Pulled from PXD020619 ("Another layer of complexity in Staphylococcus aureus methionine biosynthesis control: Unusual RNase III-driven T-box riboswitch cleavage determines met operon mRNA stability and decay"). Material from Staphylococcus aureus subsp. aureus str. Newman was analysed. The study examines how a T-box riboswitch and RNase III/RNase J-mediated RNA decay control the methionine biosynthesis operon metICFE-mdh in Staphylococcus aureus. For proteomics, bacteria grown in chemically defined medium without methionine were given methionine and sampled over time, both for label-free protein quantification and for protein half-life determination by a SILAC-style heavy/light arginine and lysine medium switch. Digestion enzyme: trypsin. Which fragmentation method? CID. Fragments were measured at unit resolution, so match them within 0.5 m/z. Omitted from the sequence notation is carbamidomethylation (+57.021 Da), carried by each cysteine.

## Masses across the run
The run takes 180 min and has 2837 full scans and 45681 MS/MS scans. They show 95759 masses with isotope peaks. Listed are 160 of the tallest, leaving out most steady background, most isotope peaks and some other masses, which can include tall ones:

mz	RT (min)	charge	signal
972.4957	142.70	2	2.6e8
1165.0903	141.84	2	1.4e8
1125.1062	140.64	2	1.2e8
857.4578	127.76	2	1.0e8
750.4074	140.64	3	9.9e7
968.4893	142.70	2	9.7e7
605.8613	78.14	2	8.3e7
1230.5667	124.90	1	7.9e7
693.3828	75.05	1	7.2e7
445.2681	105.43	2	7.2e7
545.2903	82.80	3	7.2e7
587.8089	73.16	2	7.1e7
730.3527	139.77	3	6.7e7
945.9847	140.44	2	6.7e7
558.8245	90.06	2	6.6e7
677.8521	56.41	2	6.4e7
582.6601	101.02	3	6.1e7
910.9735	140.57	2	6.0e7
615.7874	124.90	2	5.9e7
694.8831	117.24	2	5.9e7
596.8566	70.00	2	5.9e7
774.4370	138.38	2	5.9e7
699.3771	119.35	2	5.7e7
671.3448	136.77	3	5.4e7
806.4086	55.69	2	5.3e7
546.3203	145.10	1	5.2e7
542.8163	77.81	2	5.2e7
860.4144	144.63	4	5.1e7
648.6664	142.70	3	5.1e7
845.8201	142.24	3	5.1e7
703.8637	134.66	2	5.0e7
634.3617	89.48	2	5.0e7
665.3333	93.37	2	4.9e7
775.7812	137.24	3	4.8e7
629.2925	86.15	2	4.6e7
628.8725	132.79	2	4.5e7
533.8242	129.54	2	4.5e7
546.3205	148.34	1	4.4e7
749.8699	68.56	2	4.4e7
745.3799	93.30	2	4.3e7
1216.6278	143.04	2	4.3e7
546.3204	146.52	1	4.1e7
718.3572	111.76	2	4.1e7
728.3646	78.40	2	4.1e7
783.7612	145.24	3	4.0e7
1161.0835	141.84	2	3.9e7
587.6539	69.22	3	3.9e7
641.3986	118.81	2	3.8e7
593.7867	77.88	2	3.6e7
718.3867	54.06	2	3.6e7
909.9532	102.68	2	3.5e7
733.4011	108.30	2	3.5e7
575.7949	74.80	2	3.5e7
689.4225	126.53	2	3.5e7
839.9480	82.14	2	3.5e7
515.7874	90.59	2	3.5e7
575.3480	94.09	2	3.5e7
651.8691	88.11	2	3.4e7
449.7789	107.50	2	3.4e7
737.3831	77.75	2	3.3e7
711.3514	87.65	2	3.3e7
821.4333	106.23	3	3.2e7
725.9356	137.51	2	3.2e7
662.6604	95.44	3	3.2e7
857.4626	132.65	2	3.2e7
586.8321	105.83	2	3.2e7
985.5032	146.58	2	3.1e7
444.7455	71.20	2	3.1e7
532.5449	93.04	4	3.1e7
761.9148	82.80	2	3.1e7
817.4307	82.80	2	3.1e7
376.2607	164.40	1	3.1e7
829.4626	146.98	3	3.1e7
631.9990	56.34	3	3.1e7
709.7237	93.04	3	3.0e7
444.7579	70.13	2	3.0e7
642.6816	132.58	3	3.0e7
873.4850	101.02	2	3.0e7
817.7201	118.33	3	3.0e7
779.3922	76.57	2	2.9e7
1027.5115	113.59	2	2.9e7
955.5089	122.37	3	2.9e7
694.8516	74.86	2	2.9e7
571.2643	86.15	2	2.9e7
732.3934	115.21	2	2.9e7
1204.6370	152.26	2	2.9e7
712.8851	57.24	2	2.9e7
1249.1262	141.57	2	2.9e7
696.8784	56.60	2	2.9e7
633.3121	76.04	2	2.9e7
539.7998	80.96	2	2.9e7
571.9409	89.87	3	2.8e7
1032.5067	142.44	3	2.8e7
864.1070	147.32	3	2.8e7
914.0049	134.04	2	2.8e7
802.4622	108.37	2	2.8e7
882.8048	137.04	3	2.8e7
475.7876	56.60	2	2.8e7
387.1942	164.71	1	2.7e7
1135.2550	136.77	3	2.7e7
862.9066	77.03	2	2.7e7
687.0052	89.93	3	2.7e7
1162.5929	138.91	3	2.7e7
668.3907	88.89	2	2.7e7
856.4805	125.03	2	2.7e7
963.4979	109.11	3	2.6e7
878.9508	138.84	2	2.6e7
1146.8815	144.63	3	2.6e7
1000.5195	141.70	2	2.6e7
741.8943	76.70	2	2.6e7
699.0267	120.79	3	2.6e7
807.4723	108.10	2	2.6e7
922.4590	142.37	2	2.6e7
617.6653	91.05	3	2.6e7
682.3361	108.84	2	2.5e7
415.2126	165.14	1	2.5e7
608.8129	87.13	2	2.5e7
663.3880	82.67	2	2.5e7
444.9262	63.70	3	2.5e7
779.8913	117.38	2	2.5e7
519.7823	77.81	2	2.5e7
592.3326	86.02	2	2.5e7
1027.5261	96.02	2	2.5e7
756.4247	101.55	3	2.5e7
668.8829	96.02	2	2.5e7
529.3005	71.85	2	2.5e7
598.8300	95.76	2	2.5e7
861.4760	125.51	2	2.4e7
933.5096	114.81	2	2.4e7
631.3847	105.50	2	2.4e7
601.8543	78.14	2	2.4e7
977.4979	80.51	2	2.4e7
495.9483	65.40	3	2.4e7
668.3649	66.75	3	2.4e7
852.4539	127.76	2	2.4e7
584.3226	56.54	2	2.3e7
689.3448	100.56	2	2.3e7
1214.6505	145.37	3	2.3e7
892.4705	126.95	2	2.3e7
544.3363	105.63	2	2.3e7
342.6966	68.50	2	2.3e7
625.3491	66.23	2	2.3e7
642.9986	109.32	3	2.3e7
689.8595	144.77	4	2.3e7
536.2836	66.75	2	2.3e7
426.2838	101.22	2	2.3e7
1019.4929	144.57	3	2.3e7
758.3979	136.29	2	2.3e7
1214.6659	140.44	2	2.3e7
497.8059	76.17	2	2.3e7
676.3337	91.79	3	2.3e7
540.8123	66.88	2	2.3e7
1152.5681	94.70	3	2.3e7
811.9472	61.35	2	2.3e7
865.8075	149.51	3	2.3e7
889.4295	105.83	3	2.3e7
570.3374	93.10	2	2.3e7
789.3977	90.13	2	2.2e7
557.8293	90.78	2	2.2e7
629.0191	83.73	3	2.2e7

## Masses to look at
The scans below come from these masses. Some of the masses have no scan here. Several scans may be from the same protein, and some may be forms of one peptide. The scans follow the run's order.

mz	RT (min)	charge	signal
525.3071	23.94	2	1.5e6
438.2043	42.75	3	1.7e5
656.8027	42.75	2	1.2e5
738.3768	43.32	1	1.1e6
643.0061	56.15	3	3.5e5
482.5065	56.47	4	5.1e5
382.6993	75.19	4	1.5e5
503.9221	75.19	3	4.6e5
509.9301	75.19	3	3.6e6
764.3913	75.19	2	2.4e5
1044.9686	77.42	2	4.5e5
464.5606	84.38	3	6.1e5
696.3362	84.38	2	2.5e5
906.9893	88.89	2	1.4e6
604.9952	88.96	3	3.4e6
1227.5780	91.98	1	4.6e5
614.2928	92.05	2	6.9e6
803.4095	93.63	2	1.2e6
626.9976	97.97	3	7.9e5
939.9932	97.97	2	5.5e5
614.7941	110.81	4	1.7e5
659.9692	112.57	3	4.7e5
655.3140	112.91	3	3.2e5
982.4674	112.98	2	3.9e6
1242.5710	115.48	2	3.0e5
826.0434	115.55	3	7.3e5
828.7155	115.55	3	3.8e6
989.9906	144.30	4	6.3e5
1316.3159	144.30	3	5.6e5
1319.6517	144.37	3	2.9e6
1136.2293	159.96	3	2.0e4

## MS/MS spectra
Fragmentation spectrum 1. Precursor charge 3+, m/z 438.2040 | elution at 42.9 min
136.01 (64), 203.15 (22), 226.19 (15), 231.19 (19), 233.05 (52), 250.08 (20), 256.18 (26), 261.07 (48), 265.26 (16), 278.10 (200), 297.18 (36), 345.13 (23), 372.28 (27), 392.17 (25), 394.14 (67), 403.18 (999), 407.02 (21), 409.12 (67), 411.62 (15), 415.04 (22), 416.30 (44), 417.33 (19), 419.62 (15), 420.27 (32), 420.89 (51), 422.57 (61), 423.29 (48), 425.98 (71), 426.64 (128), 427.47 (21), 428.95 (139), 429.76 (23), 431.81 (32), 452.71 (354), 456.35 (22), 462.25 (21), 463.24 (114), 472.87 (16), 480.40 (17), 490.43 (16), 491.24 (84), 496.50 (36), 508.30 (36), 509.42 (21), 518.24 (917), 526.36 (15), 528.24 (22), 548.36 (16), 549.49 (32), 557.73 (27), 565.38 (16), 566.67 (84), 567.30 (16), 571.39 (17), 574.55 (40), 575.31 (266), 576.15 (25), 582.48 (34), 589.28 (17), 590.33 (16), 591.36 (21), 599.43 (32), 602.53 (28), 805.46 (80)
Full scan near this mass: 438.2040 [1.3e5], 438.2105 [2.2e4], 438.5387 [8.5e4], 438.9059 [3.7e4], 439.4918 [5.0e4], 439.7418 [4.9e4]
Interpreted peaks:
y2	256.18
b2-17	261.07
b2	278.10
y5(2+)	297.18
b3-17	392.17
y7(2+)	403.18
b3	409.12
b7(2+)	428.95
y8(2+)	452.71
y4	456.35
b4-17	491.24
b4	508.30
y9(2+)	518.24
y10-18(2+) or y10-17(2+)	566.67
y10(2+)	575.31
y7	805.46
Proposed peptide: YNMVPDHAEAR[+10.0083] [very high]
Source protein: Putative dipeptidase SAV1751 (SAV1751, Q7A2R1)

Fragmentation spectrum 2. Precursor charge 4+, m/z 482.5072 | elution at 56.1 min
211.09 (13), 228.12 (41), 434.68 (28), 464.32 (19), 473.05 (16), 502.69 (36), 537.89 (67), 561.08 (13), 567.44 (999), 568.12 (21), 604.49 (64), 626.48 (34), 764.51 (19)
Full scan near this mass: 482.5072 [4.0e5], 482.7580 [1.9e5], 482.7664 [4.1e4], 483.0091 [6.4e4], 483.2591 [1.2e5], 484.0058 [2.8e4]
Interpreted peaks:
b2	228.12
b11(3+)	434.68
y12(3+)	502.69
y14(3+)	567.44
y5	626.48
Proposed peptide: VQPPHYVDK[+8.0142]NDPFVQK[+8.0142] [low]
Source protein: Putative dipeptidase SAV1751 (SAV1751, Q7A2R1), if the peptide is right

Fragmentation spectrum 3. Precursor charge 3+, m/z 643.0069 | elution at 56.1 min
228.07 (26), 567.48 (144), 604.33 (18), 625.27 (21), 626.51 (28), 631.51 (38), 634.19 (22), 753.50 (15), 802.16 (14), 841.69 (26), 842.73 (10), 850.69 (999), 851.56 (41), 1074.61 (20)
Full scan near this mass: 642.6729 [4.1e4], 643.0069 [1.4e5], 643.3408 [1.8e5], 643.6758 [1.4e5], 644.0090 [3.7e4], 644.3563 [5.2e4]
Interpreted peaks:
b2	228.07
y14(3+)	567.48
y5	626.51
y14-18(2+)	841.69
y14(2+)	850.69
Proposed peptide: VQPPHYVDK[+8.0142]NDPFVQK[+8.0142] [high]
Source protein: Putative dipeptidase SAV1751 (SAV1751, Q7A2R1)

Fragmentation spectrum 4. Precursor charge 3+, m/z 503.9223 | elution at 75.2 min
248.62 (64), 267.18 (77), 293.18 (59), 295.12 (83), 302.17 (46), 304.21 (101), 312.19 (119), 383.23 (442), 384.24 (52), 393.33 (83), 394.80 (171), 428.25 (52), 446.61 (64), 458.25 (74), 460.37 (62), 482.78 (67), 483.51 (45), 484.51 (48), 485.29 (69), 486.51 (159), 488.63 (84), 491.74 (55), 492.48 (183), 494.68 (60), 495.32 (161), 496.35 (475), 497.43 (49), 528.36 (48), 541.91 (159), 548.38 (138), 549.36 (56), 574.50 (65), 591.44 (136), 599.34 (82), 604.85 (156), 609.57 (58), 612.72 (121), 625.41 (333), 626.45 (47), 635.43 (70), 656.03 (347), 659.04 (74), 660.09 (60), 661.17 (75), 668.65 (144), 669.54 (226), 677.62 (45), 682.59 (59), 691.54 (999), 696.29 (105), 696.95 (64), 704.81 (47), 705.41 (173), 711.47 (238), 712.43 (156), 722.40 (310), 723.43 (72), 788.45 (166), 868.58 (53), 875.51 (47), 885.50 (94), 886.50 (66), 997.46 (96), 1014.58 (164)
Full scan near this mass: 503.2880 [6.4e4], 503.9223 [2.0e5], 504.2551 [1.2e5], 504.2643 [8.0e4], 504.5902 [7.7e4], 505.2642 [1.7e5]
Interpreted peaks:
y2-17 or b3-18	295.12
y2	312.19
y3	383.23
y3 M+1	384.24
y6(2+)	394.80
b4	428.25
y7(2+)	460.37
y4	496.35
y4 M+1	497.43
y8(2+)	541.91
y9(2+)	599.34
y5	625.41
y5 M+1	626.45
y10(2+)	656.03
b11(2+)	668.65
y11(2+)	691.54
b6-17	705.41
b6	722.40
b6 M+1	723.43
y6	788.45
b7	885.50
b7 M+1	886.50
b8-17	997.46
b8	1014.58
Proposed peptide: KALDYMYEIAHR [very high]
Source protein: Putative dipeptidase SAV1751 (SAV1751, Q7A2R1)

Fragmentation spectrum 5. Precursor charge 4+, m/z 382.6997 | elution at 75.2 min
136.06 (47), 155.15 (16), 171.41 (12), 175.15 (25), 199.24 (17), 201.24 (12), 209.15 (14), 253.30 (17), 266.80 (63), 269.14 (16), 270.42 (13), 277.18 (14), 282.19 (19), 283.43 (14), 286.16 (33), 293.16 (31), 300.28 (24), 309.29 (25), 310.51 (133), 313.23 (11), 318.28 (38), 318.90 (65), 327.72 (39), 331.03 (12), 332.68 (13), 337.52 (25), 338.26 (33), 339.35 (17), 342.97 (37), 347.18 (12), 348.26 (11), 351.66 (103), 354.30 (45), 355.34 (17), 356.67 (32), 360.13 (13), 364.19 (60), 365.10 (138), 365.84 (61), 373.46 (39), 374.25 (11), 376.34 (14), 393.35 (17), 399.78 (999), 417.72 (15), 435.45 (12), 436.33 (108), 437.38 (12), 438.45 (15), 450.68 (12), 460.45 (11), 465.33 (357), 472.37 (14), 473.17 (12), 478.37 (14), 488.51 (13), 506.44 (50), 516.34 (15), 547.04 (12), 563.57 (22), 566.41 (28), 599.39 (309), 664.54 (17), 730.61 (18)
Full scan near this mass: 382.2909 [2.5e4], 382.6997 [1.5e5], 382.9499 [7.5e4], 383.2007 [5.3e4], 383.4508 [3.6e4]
Interpreted peaks:
imm. Y	136.06
b5(2+)	300.28
y7(3+)	310.51
y5(2+)	318.28
y8(3+)	365.10
b6(2+)	365.84
y6(2+)	399.78
b4	436.33
b4 M+1	437.38
y7(2+)	465.33
y4	506.44
b5	599.39
Proposed peptide: K[+8.0142]ALDYMYEIAHR[+10.0083] [very high]
Source protein: Putative dipeptidase SAV1751 (SAV1751, Q7A2R1)

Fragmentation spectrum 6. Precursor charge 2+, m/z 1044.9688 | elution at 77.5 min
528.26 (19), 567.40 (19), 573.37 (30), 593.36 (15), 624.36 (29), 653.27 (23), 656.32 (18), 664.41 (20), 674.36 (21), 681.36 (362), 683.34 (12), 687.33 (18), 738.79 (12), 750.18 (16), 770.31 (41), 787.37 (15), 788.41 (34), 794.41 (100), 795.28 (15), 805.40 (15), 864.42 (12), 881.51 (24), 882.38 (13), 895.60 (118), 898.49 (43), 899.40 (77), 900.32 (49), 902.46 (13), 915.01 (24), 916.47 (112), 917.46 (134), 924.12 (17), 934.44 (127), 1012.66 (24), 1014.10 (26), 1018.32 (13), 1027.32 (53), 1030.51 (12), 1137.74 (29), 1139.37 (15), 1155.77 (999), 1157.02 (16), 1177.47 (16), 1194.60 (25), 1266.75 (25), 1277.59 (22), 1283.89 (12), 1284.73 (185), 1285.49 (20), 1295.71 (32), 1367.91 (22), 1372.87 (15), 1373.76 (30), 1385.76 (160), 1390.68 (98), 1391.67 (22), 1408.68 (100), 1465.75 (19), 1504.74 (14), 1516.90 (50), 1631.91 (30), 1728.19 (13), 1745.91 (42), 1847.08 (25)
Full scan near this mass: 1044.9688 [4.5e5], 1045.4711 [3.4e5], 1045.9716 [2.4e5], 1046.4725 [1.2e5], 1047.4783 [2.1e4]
Interpreted peaks:
y5	567.40
b5	573.37
y6	624.36
y7-17	664.41
y7	681.36
b6-17	687.33
b7-18	787.37
b7-17	788.41
y8	794.41
y8 M+1	795.28
b7	805.40
y9	895.60
y17-18(2+)	915.01
b8-18	916.47
b8-17	917.46
b8	934.44
y11-18	1137.74
y11	1155.77
b10	1194.60
y12-18	1266.75
b11-18	1277.59
y12	1284.73
b11	1295.71
y13-18	1367.91
y13	1385.76
b12-18	1390.68
b12	1408.68
b13	1465.75
b14-18	1504.74
y14	1516.90
y15	1631.91
y16	1745.91
y17	1847.08
Proposed peptide: NQTNDMTEPYTIGGGTYAR [very high]
Source protein: Putative dipeptidase SAV1751 (SAV1751, Q7A2R1)

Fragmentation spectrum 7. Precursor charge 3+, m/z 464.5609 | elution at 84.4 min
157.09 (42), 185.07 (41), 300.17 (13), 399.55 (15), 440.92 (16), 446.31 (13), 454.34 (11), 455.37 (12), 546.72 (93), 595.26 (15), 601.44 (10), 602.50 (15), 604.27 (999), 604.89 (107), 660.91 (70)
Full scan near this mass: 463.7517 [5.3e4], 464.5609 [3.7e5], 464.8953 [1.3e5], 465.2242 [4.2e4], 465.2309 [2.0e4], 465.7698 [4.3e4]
Interpreted peaks:
a2	157.09
y8(2+)	546.72
y9(2+) or b10(2+)	604.27
y10(2+)	660.91
Proposed peptide: ALDYMYEIAHR[+10.0083] [very high]
Source protein: Putative dipeptidase SAV1751 (SAV1751, Q7A2R1)

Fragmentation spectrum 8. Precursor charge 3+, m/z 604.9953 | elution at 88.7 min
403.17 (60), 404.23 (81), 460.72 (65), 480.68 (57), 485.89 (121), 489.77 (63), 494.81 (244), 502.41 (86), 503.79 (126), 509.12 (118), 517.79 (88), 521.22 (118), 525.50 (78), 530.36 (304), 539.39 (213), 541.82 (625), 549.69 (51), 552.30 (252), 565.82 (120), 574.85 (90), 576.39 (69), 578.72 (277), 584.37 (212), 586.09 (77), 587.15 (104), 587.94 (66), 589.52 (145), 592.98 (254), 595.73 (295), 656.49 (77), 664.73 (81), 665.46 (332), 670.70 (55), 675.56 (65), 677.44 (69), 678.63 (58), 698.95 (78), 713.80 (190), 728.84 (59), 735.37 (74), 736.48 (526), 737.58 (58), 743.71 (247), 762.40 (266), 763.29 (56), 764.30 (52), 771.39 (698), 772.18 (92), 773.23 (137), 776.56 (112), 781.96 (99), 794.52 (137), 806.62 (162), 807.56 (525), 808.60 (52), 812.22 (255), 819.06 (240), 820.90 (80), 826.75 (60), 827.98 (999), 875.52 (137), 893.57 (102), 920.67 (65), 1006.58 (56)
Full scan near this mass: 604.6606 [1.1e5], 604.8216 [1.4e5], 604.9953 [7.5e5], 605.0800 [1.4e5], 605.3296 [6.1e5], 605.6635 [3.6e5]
Interpreted peaks:
y4 or b5	502.41
b10(2+)	503.79
b11-18(2+)	530.36
b11(2+)	539.39
b12(2+)	574.85
y5	665.46
b7-18	677.44
y6	736.48
y6 M+1	737.58
y14(2+)	771.39
y7	807.56
y7 M+1	808.60
y15(2+)	827.98
b9-18	875.52
b9	893.57
y8	920.67
b10	1006.58
Proposed peptide: GTLDDK[+8.0142]GPTIAAYYAIK[+8.0142] [very high]
Source protein: Putative dipeptidase SAV1751 (SAV1751, Q7A2R1)

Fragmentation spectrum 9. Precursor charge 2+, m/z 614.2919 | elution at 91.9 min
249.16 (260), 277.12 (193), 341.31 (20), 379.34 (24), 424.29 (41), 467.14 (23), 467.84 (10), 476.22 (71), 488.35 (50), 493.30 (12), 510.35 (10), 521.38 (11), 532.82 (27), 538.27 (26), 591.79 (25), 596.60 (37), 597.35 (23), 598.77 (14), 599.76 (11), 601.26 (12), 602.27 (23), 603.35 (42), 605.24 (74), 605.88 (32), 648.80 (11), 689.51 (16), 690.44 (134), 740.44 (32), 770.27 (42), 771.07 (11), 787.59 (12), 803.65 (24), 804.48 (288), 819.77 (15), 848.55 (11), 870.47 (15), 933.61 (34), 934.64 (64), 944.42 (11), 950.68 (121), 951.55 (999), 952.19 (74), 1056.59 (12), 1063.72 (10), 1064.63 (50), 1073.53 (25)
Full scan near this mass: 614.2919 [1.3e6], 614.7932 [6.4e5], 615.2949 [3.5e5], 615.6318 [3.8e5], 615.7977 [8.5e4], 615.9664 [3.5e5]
Interpreted peaks:
a2	249.16
b2	277.12
y3	341.31
b3	424.29
y8(2+)	476.22
y4	488.35
y9(2+)	532.82
b4	538.27
a5	597.35
y5	603.35
y6	690.44
b6	740.44
y7	804.48
y8-18	933.61
y8	951.55
y9	1064.63
b9	1073.53
Proposed peptide: YLFNSDFGEK[+8.0142] [very high]
Source protein: Putative dipeptidase SAV1751 (SAV1751, Q7A2R1)

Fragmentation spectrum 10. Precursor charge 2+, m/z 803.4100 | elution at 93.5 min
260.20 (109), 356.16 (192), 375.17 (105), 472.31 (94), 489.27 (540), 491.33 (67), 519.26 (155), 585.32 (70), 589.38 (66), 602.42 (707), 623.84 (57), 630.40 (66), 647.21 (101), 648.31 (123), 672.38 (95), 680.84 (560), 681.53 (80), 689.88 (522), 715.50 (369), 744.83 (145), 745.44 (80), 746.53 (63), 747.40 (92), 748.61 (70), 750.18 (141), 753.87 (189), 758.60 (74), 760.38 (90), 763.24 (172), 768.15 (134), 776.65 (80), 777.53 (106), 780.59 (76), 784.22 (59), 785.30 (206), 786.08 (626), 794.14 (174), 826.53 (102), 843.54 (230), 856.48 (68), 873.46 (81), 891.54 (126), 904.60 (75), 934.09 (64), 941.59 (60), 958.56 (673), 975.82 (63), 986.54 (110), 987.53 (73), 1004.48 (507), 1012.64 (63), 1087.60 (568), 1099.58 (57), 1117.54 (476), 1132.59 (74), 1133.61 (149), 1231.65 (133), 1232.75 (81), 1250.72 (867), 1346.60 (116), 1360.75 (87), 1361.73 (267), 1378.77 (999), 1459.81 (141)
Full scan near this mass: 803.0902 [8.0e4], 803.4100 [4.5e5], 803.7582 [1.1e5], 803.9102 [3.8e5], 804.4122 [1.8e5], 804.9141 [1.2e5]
Interpreted peaks:
y2	260.20
b3	356.16
y3	375.17
y4-17	472.31
y4	489.27
a4	491.33
b4	519.26
y5-17	585.32
y5	602.42
b5-18	630.40
b5	648.31
y11-18(2+)	680.84
y11(2+)	689.88
y6	715.50
y12(2+)	753.87
b6	763.24
y7-17	826.53
y7	843.54
b7-18	873.46
b7	891.54
y8-17	941.59
y8	958.56
b8-18	986.54
b8	1004.48
y9	1087.60
b9-18	1099.58
b9	1117.54
b10	1231.65
b10 M+1	1232.75
y10	1250.72
b11	1346.60
y11-18	1360.75
y11-17	1361.73
y11	1378.77
b12	1459.81
Proposed peptide: VQQYEDQIINDLK [very high]
Source protein: Putative dipeptidase SAV1751 (SAV1751, Q7A2R1)

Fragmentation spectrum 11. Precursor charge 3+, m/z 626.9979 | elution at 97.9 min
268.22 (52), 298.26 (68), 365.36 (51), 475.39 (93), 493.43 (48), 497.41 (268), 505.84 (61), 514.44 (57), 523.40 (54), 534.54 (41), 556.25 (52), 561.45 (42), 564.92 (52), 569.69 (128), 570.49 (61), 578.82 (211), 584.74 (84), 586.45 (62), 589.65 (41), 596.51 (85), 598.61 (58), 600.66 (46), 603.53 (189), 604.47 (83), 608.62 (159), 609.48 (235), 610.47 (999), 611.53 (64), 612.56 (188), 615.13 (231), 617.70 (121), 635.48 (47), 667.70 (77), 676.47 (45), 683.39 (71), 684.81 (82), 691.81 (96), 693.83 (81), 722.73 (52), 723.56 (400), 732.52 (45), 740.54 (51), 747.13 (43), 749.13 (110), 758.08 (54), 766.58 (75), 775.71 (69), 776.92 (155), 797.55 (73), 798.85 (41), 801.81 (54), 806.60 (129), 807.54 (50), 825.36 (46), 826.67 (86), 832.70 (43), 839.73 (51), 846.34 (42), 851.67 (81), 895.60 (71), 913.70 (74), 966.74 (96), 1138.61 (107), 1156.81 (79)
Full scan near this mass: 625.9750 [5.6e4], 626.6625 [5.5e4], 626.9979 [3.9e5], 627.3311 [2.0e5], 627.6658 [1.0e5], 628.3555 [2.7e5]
Interpreted peaks:
b4	493.43
y4	497.41
b9(2+)	578.82
b5-18	603.53
y5	610.47
y5 M+1	611.53
b10(2+)	635.48
b11(2+)	691.81
y11(2+)	693.83
y6	723.56
b12(2+) or y12-18(2+)	749.13
y12(2+)	758.08
b6-18	766.58
b13(2+)	806.60
y7	851.67
b7	913.70
y8	966.74
b9-18	1138.61
Proposed peptide: EK[+8.0142]VQQYEDQIINDLK[+8.0142] [very high]
Source protein: Putative dipeptidase SAV1751 (SAV1751, Q7A2R1)

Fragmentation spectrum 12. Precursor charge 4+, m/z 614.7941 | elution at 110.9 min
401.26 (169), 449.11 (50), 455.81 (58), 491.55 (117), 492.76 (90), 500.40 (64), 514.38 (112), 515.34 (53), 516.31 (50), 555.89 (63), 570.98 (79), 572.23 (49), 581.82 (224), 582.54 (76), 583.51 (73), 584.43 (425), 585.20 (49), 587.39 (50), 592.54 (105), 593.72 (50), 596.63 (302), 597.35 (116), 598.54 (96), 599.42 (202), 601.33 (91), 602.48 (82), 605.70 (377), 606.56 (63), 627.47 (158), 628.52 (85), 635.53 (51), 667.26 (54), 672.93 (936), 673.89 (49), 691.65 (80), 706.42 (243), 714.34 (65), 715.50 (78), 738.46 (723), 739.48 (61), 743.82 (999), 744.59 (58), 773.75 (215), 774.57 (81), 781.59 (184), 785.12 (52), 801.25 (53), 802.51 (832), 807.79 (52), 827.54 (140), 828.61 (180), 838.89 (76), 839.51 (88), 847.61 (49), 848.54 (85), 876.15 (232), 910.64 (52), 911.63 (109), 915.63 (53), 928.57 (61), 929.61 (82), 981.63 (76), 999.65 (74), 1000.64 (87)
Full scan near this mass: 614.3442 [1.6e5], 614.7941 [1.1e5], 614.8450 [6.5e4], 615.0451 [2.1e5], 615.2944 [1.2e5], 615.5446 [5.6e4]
Interpreted peaks:
b10(2+)	491.55
y15(3+)	584.43
y10(2+)	599.42
y11(2+)	672.93
b7	706.42
y12(2+)	738.46
y20(3+)	743.82
y13(2+)	773.75
y21(3+)	781.59
y14(2+)	802.51
b16(2+)	839.51
y15(2+)	876.15
b9	910.64
y16(2+)	911.63
b10	981.63
Proposed peptide: NLDK[+8.0142]GVAFGAMFSDSEDLMHQK[+8.0142] [very high]
Source protein: Putative dipeptidase SAV1751 (SAV1751, Q7A2R1)

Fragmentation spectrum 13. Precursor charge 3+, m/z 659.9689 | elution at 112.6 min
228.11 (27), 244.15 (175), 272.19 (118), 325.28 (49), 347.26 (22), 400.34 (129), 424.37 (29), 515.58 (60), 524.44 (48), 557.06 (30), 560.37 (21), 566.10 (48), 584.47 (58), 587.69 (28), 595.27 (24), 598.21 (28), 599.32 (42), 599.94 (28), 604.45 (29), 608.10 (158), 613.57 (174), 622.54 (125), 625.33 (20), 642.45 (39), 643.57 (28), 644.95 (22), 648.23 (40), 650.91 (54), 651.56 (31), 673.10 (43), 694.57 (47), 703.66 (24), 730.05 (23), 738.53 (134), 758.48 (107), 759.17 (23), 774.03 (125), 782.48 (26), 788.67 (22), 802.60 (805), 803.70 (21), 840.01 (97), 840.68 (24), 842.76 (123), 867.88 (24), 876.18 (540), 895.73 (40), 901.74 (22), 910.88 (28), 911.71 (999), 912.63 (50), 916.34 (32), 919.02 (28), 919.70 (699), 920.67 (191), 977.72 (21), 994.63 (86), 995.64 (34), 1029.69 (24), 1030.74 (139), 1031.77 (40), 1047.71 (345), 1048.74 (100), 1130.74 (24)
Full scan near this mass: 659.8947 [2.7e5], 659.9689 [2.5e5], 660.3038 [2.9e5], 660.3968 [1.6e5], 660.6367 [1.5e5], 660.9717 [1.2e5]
Relative to scan 12, the neutral mass is about 478.26 Da lighter. Shared peaks include scan 12's y10(2+), y11(2+), y12(2+), y13(2+), y14(2+), y15(2+) and y16(2+). Shifted by that mass: scan 12's b7 to 228.11 (b3 here).
Interpreted peaks:
b3	228.11
y10(2+)	599.32
y16(3+)	608.10
y11(2+)	673.10
y12(2+)	738.53
y13(2+)	774.03
y14(2+)	802.60
y15(2+)	876.18
y16(2+)	911.71
Proposed peptide: GVAFGAMFSDSEDLMHQK[+8.0142] [very high]
Source protein: Putative dipeptidase SAV1751 (SAV1751, Q7A2R1)

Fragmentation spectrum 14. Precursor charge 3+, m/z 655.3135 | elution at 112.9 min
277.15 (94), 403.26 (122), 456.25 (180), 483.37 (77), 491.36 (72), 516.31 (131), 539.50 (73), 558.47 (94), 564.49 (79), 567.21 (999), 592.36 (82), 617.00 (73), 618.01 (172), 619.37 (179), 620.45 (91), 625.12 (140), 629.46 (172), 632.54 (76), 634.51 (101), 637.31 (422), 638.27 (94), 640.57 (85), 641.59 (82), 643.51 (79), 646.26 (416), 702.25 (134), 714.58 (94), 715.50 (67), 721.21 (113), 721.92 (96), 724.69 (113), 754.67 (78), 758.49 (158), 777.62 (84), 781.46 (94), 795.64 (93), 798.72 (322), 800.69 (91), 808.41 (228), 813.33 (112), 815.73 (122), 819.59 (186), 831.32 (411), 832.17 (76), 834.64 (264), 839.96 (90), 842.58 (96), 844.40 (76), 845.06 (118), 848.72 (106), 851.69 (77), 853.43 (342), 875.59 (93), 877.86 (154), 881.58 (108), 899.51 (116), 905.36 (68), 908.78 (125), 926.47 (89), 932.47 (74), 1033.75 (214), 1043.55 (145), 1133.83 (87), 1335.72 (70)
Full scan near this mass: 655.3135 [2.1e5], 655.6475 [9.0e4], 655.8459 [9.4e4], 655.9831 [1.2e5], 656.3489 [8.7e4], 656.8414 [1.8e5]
Interpreted peaks:
y3	403.26
y4	516.31
y9-18(2+)	558.47
y9(2+)	567.21
y5	629.46
b6	702.25
b12(2+)	724.69
y6	758.49
b13(2+)	781.46
b7-18	813.33
b7	831.32
b7 M+1	832.17
y14(2+)	875.59
b15(2+)	905.36
b9	1043.55
b11	1335.72
Proposed peptide: LTEDQDEPDYELITFK[+8.0142] [very high]
Source protein: Putative dipeptidase SAV1751 (SAV1751, Q7A2R1)

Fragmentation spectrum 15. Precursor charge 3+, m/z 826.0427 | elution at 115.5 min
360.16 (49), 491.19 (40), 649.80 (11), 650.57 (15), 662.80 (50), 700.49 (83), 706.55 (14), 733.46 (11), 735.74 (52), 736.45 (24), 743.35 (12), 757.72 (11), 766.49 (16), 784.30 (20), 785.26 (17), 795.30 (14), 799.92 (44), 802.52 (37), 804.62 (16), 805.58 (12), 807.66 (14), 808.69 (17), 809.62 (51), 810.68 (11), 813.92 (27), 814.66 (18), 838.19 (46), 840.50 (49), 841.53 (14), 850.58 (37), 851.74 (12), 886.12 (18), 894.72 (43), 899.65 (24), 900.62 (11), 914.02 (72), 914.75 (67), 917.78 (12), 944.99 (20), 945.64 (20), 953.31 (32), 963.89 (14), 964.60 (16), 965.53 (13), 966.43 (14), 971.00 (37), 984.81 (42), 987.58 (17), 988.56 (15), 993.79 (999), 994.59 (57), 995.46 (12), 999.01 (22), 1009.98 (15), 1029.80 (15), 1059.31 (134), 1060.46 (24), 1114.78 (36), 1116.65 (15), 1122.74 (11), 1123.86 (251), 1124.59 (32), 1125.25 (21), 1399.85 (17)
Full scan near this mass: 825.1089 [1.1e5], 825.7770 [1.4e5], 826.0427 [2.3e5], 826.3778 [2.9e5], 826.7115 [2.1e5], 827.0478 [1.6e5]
Interpreted peaks:
b3	360.16
b4	491.19
y18(3+)	662.80
y12(2+)	700.49
y13(2+)	735.74
b7-18	784.30
b7	802.52
y14(2+)	809.62
y15(2+)	838.19
y7	840.50
y7 M+1	841.53
y16(2+)	894.72
y18(2+)	993.79
y19(2+)	1059.31
y20(2+)	1123.86
Proposed peptide: TEEMPTLGFAPDAEFPCIHGEK [very high]
Source protein: Putative dipeptidase SAV1751 (SAV1751, Q7A2R1)

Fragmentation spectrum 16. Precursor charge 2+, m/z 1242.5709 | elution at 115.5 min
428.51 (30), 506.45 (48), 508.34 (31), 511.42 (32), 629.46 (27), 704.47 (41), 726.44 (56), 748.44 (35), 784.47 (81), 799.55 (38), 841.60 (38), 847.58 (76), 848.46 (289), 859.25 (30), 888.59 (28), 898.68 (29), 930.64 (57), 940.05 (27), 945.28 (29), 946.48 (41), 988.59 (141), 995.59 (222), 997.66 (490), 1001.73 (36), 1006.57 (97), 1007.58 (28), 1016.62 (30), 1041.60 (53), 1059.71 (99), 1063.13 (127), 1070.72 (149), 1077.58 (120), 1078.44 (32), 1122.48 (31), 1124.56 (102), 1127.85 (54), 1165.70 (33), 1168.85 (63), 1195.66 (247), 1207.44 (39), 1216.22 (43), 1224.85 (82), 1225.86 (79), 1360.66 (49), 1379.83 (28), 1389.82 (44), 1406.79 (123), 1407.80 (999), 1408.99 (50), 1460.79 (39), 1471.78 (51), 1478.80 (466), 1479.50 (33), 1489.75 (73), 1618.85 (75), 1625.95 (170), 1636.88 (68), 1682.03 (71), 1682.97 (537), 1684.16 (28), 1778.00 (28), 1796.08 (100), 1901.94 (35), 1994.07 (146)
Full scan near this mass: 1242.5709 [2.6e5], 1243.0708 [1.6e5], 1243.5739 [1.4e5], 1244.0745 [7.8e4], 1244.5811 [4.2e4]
Relative to scan 15, this peptide measures about 8.02 Da heavier. Moved by the same mass, divided by the ion's charge: that scan's y7 to 848.46, y12(2+) to 704.47, y16(2+) to 898.68, y18(2+) to 997.66, y19(2+) to 1063.13.
Interpreted peaks:
y12(2+)	704.47
b7-18	784.47
b8-18	841.60
y7	848.46
y16(2+)	898.68
y17-18(2+)	940.05
b9-18	988.59
y8	995.59
y18(2+)	997.66
b9	1006.57
b9 M+1	1007.58
b10-18	1059.71
y19(2+)	1063.13
b10	1077.58
b10 M+1	1078.44
y9	1124.56
y20(2+)	1127.85
y10	1195.66
b13	1360.66
y12-18	1389.82
y12	1407.80
y12 M+1	1408.99
y13-18	1460.79
b14-18	1471.78
y13	1478.80
b14	1489.75
b15-18	1618.85
y14	1625.95
b15	1636.88
y15	1682.97
y15 M+1	1684.16
y16-18	1778.00
y16	1796.08
y18	1994.07
Proposed peptide: TEEMPTLGFAPDAEFPCIHGEK[+8.0142] [very high]
Source protein: Putative dipeptidase SAV1751 (SAV1751, Q7A2R1)

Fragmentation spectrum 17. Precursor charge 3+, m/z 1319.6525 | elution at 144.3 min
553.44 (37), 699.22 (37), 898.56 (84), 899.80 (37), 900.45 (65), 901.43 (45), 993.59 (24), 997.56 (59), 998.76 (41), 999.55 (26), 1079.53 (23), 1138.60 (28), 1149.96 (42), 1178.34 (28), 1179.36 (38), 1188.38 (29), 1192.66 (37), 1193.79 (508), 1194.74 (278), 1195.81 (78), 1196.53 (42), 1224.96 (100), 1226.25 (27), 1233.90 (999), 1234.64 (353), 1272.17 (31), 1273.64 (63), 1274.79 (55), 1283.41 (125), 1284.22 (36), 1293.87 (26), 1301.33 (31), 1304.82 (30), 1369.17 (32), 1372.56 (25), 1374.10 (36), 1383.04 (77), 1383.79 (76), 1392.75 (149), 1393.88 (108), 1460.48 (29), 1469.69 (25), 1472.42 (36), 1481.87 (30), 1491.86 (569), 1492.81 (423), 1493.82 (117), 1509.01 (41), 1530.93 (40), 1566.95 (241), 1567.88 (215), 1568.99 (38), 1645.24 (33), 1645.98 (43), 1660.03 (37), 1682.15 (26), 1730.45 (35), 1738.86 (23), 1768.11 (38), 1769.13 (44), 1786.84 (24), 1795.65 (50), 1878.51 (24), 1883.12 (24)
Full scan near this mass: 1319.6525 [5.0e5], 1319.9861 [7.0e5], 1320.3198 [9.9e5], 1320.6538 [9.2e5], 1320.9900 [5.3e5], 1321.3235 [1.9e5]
Interpreted peaks:
y5	553.44
y8	898.56
y9	997.56
b10	1079.53
y11	1193.79
y11 M+1	1194.74
y23(2+)	1233.90
y24(2+)	1283.41
y12-18	1304.82
b13	1392.75
b13 M+1	1393.88
b14	1491.86
b14 M+1	1492.81
y14	1566.95
y14 M+1	1567.88
b16	1660.03
y16	1768.11
y16 M+1	1769.13
y17	1883.12
Proposed peptide: GNDVLGILCHVDVVPAGDGWDSNPFEPVVTEDAIIAR[+10.0083] [high]
Source protein: Putative dipeptidase SAV1751 (SAV1751, Q7A2R1)

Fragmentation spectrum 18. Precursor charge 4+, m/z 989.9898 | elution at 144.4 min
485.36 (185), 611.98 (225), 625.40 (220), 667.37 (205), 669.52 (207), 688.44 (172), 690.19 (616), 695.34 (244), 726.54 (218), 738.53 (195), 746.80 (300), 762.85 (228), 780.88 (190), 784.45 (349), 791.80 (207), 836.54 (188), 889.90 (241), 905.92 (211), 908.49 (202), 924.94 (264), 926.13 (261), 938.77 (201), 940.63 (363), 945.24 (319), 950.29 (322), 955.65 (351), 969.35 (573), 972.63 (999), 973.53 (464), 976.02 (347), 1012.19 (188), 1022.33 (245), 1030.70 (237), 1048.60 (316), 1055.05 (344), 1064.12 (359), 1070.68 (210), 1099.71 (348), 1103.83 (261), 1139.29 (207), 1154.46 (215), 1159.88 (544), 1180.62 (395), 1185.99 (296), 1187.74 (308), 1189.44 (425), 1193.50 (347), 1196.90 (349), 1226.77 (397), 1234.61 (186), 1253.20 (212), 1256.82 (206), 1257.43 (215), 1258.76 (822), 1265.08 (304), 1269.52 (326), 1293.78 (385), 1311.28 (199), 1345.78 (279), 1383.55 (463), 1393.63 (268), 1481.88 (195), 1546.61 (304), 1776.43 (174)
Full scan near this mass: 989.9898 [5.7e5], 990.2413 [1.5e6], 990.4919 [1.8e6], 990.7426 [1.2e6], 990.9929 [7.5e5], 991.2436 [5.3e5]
Interpreted peaks: -
Proposed peptide: unassigned

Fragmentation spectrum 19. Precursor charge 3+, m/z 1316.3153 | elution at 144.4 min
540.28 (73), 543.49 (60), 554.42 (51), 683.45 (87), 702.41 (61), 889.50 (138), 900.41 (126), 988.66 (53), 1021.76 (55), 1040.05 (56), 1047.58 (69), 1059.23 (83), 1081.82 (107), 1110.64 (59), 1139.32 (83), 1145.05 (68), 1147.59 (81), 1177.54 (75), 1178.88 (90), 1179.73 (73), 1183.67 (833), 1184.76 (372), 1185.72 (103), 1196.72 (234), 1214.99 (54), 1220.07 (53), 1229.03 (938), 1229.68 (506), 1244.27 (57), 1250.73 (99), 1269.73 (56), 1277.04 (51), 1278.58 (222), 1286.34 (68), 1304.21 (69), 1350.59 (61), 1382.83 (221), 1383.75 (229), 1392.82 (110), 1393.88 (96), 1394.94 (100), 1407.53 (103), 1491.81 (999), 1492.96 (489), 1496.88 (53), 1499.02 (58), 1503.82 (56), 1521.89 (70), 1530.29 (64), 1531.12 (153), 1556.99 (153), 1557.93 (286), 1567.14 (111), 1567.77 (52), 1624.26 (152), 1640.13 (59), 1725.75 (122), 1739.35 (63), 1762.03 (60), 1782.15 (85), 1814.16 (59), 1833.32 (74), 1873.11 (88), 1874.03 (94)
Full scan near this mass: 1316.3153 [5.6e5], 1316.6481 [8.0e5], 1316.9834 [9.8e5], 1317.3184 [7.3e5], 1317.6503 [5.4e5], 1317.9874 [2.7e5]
Compared with scan 17, this peptide measures about 10.01 Da lighter. Recurring here: scan 17's b13 and b14. Shifted by that mass, divided by the ion's charge: that scan's y5 to 543.49, y11 to 1183.67, y14 to 1556.99, y17 to 1873.11, y23(2+) to 1229.03.
Interpreted peaks:
b10(2+)	540.28
y5	543.49
b22(2+)	1139.32
b11	1178.88
b11 M+1	1179.73
y11	1183.67
y11 M+1	1184.76
y23(2+)	1229.03
y24(2+)	1278.58
b26(2+)	1382.83
b13	1392.82
b13 M+1	1393.88
b14	1491.81
b14 M+1	1492.96
b29(2+)	1530.29
y14	1556.99
y30(2+)	1640.13
y17	1873.11
y17 M+1	1874.03
Proposed peptide: GNDVLGILCHVDVVPAGDGWDSNPFEPVVTEDAIIAR [high]
Source protein: Putative dipeptidase SAV1751 (SAV1751, Q7A2R1)

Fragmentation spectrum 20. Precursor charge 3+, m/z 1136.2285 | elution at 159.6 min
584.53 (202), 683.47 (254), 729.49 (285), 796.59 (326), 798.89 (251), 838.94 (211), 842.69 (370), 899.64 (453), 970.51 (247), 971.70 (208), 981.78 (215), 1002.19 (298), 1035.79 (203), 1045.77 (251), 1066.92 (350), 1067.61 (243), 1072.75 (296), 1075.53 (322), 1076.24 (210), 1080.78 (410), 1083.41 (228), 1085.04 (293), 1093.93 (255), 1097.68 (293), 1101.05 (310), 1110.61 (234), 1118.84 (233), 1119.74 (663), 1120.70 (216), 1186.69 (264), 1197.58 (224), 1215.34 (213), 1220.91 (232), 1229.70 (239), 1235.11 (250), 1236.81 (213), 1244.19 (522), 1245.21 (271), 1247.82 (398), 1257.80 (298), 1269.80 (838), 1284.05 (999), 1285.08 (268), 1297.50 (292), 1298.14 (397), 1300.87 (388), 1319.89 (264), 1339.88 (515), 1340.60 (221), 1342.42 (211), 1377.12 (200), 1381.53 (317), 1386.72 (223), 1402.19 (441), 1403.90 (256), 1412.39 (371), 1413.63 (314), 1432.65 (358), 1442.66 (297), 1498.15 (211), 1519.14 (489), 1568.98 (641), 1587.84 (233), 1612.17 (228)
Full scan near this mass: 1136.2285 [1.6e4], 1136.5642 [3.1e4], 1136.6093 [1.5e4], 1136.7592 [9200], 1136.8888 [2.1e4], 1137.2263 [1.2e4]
Interpreted peaks:
y6	729.49
y7	842.69
y8	899.64
y9	970.51
y10-17	1067.61
b20(2+)	1097.68
b25(2+)	1339.88
y13	1442.66
b28(2+)	1498.15
b15 or y14-18	1587.84
b30(2+)	1612.17
Proposed peptide: FHTDVMGDVTTNIGVITYDNENAGLFGINLR[+10.0083] [high]
Source protein: Putative dipeptidase SAV1751 (SAV1751, Q7A2R1)

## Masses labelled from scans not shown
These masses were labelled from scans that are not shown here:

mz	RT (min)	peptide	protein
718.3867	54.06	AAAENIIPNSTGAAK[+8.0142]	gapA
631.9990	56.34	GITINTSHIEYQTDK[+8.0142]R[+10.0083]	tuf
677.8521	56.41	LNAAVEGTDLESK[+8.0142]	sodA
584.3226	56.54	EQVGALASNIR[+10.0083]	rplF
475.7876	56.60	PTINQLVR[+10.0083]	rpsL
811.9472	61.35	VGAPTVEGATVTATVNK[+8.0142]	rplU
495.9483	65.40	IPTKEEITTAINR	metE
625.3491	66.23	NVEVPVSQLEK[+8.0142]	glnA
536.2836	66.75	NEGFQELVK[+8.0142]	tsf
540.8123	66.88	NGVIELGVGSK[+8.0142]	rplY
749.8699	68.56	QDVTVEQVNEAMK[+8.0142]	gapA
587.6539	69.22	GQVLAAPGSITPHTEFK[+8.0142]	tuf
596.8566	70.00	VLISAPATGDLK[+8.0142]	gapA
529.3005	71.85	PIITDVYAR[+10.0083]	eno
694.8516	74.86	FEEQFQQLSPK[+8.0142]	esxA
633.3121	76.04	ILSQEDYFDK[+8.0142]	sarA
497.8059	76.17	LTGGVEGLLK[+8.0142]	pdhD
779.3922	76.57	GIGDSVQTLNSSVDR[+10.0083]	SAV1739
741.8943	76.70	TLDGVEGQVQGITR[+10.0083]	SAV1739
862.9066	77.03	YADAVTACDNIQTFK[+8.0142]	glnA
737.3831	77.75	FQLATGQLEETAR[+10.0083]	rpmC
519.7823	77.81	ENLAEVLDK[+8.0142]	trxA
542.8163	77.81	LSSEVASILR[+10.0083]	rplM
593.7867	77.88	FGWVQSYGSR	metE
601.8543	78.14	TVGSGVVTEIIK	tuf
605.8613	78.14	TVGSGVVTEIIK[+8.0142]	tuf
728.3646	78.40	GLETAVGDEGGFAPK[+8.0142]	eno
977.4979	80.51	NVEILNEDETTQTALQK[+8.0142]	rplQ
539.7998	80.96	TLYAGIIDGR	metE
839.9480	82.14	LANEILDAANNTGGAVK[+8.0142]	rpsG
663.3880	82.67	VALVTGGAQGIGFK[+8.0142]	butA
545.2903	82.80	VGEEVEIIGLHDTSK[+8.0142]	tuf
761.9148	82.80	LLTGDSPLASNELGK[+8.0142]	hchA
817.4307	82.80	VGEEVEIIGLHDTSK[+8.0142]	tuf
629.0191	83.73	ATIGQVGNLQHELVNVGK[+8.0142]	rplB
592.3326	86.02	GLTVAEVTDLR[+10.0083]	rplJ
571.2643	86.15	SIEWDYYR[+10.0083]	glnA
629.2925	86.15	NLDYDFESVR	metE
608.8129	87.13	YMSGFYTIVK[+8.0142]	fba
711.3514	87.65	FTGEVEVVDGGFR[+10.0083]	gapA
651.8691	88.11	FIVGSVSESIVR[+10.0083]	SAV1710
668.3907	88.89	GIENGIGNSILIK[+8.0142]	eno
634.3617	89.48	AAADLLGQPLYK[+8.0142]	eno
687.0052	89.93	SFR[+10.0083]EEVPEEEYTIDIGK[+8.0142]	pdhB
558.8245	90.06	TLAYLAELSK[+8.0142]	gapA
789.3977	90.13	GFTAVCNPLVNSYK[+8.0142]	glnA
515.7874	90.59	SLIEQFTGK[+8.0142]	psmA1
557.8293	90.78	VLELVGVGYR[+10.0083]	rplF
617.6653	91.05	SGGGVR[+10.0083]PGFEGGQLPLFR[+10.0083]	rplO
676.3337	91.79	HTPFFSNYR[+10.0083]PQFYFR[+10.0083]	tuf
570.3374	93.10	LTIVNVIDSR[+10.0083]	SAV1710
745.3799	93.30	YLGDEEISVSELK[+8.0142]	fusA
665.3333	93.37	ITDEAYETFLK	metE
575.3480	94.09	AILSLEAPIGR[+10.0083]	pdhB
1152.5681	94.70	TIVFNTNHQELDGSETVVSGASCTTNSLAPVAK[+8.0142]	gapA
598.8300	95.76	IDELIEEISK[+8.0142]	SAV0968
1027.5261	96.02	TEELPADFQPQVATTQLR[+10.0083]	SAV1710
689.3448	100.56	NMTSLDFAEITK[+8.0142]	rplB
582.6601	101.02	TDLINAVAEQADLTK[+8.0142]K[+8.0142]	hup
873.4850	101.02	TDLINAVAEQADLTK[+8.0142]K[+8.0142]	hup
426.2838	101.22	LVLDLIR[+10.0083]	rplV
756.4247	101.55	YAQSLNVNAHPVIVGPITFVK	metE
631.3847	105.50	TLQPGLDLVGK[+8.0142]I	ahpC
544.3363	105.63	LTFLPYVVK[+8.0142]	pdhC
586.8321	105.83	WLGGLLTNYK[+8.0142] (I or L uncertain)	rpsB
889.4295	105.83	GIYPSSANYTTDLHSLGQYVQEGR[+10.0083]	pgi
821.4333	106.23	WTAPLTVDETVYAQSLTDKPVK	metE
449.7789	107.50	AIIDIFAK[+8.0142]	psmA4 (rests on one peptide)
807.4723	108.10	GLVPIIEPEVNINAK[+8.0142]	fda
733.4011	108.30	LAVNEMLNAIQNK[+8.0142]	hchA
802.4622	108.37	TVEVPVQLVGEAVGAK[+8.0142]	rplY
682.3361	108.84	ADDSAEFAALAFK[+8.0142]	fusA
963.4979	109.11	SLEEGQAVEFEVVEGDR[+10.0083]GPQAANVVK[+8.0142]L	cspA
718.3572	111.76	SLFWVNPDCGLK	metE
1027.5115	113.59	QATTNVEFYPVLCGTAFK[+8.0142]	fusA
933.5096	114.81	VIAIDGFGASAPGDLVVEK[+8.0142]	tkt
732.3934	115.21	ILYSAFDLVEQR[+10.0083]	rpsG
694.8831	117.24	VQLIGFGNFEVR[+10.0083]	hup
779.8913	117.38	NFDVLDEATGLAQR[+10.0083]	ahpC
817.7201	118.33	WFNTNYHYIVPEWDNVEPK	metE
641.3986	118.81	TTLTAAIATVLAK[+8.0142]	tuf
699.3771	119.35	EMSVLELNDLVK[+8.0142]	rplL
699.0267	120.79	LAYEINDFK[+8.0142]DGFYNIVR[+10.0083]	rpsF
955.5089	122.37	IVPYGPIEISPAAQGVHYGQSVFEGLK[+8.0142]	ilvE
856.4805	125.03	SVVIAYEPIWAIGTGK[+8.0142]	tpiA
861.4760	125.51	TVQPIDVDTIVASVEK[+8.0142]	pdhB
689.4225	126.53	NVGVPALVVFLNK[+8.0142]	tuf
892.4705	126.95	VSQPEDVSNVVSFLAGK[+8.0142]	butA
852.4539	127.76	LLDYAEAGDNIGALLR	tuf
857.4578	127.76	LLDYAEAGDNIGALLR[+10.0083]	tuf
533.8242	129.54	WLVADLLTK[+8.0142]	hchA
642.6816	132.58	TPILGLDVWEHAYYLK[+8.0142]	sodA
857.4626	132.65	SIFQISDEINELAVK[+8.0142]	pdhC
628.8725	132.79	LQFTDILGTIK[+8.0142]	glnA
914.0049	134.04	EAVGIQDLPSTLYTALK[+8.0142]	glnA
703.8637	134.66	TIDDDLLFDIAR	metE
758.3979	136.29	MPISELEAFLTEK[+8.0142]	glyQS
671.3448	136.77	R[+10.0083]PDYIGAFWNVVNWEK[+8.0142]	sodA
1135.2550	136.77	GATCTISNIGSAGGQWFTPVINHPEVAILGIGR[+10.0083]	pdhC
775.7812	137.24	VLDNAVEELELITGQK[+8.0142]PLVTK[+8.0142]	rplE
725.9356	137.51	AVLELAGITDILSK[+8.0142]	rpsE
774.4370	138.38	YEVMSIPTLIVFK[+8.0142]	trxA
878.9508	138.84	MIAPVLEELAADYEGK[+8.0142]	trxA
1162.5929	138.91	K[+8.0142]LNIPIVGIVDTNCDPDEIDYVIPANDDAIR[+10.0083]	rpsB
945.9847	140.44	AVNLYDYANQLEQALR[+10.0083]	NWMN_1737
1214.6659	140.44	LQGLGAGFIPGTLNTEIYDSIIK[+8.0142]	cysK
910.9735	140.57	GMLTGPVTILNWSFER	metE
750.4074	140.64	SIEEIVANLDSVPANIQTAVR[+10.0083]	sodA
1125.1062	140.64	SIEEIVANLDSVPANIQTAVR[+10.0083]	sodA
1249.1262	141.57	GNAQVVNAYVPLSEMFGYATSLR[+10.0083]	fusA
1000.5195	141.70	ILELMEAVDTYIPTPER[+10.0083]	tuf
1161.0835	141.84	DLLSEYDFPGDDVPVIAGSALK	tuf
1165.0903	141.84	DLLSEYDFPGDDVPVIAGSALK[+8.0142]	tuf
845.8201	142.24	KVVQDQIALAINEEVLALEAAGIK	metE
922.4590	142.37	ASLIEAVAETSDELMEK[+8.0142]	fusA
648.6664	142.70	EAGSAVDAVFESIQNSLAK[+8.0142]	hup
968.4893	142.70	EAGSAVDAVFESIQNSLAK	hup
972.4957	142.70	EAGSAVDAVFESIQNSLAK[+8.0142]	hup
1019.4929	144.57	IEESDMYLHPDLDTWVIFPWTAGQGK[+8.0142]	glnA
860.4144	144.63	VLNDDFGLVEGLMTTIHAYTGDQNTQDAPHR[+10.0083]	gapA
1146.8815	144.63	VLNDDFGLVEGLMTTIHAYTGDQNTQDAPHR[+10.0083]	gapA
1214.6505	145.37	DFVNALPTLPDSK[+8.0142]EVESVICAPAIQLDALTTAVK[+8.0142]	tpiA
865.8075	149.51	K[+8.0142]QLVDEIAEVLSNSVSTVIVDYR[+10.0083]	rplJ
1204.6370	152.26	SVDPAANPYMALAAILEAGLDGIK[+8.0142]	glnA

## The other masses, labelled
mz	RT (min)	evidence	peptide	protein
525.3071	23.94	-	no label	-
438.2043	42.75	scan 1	YNMVPDHAEAR[+10.0083]	SAV1751
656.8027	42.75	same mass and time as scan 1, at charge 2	YNMVPDHAEAR[+10.0083]	SAV1751
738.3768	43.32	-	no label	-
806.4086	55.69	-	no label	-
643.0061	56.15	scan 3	VQPPHYVDK[+8.0142]NDPFVQK[+8.0142]	SAV1751
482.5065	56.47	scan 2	VQPPHYVDK[+8.0142]NDPFVQK[+8.0142] (only a guess)	SAV1751, if the peptide is right
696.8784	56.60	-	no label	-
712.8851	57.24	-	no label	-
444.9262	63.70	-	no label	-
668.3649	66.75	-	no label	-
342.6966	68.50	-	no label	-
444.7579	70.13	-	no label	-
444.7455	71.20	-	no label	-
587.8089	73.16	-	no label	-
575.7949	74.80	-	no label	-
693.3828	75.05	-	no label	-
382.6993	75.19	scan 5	K[+8.0142]ALDYMYEIAHR[+10.0083]	SAV1751
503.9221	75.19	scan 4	KALDYMYEIAHR	SAV1751
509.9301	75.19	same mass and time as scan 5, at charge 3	K[+8.0142]ALDYMYEIAHR[+10.0083]	SAV1751
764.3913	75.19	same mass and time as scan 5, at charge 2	K[+8.0142]ALDYMYEIAHR[+10.0083]	SAV1751
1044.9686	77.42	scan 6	NQTNDMTEPYTIGGGTYAR	SAV1751
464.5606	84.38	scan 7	ALDYMYEIAHR[+10.0083]	SAV1751
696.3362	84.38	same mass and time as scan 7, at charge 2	ALDYMYEIAHR[+10.0083]	SAV1751
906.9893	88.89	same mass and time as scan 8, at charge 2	GTLDDK[+8.0142]GPTIAAYYAIK[+8.0142]	SAV1751
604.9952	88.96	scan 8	GTLDDK[+8.0142]GPTIAAYYAIK[+8.0142]	SAV1751
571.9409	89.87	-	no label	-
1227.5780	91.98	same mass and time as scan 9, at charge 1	YLFNSDFGEK[+8.0142]	SAV1751
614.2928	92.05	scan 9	YLFNSDFGEK[+8.0142]	SAV1751
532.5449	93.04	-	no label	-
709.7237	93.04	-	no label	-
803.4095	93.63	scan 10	VQQYEDQIINDLK	SAV1751
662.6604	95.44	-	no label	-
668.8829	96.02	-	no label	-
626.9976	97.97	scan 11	EK[+8.0142]VQQYEDQIINDLK[+8.0142]	SAV1751
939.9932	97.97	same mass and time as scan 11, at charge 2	EK[+8.0142]VQQYEDQIINDLK[+8.0142]	SAV1751
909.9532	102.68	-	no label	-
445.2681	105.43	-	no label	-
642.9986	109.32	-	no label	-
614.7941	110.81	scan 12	NLDK[+8.0142]GVAFGAMFSDSEDLMHQK[+8.0142]	SAV1751
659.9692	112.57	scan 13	GVAFGAMFSDSEDLMHQK[+8.0142]	SAV1751
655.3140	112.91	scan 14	LTEDQDEPDYELITFK[+8.0142]	SAV1751
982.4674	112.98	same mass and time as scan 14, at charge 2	LTEDQDEPDYELITFK[+8.0142]	SAV1751
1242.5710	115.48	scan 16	TEEMPTLGFAPDAEFPCIHGEK[+8.0142]	SAV1751
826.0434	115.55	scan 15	TEEMPTLGFAPDAEFPCIHGEK	SAV1751
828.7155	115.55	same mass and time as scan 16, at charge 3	TEEMPTLGFAPDAEFPCIHGEK[+8.0142]	SAV1751
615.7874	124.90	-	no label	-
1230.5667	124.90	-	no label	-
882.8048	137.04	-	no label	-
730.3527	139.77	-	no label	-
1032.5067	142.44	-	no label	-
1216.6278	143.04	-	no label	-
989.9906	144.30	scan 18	no label	-
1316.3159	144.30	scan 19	GNDVLGILCHVDVVPAGDGWDSNPFEPVVTEDAIIAR	SAV1751
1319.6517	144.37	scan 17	GNDVLGILCHVDVVPAGDGWDSNPFEPVVTEDAIIAR[+10.0083]	SAV1751
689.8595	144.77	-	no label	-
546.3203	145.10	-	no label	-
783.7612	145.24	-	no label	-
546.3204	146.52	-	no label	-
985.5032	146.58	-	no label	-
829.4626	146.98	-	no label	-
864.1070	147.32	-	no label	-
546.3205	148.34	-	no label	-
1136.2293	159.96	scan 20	FHTDVMGDVTTNIGVITYDNENAGLFGINLR[+10.0083]	SAV1751
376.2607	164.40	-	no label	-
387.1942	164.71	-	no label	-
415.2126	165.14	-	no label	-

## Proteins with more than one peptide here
- Scans 1, 3, 4, 5, 6, 7, 8, 9, 10, 11, 12, 13, 14, 15, 16, 17, 19 and 20: 15 peptides of Putative dipeptidase SAV1751 (SAV1751, Q7A2R1). These scans cover residues 4-18, 44-55, 75-128, 162-183, 195-210, 215-225, 306-315, 320-350, 380-395 and 402-442 of its 469 residues. Scan 2 may belong here too.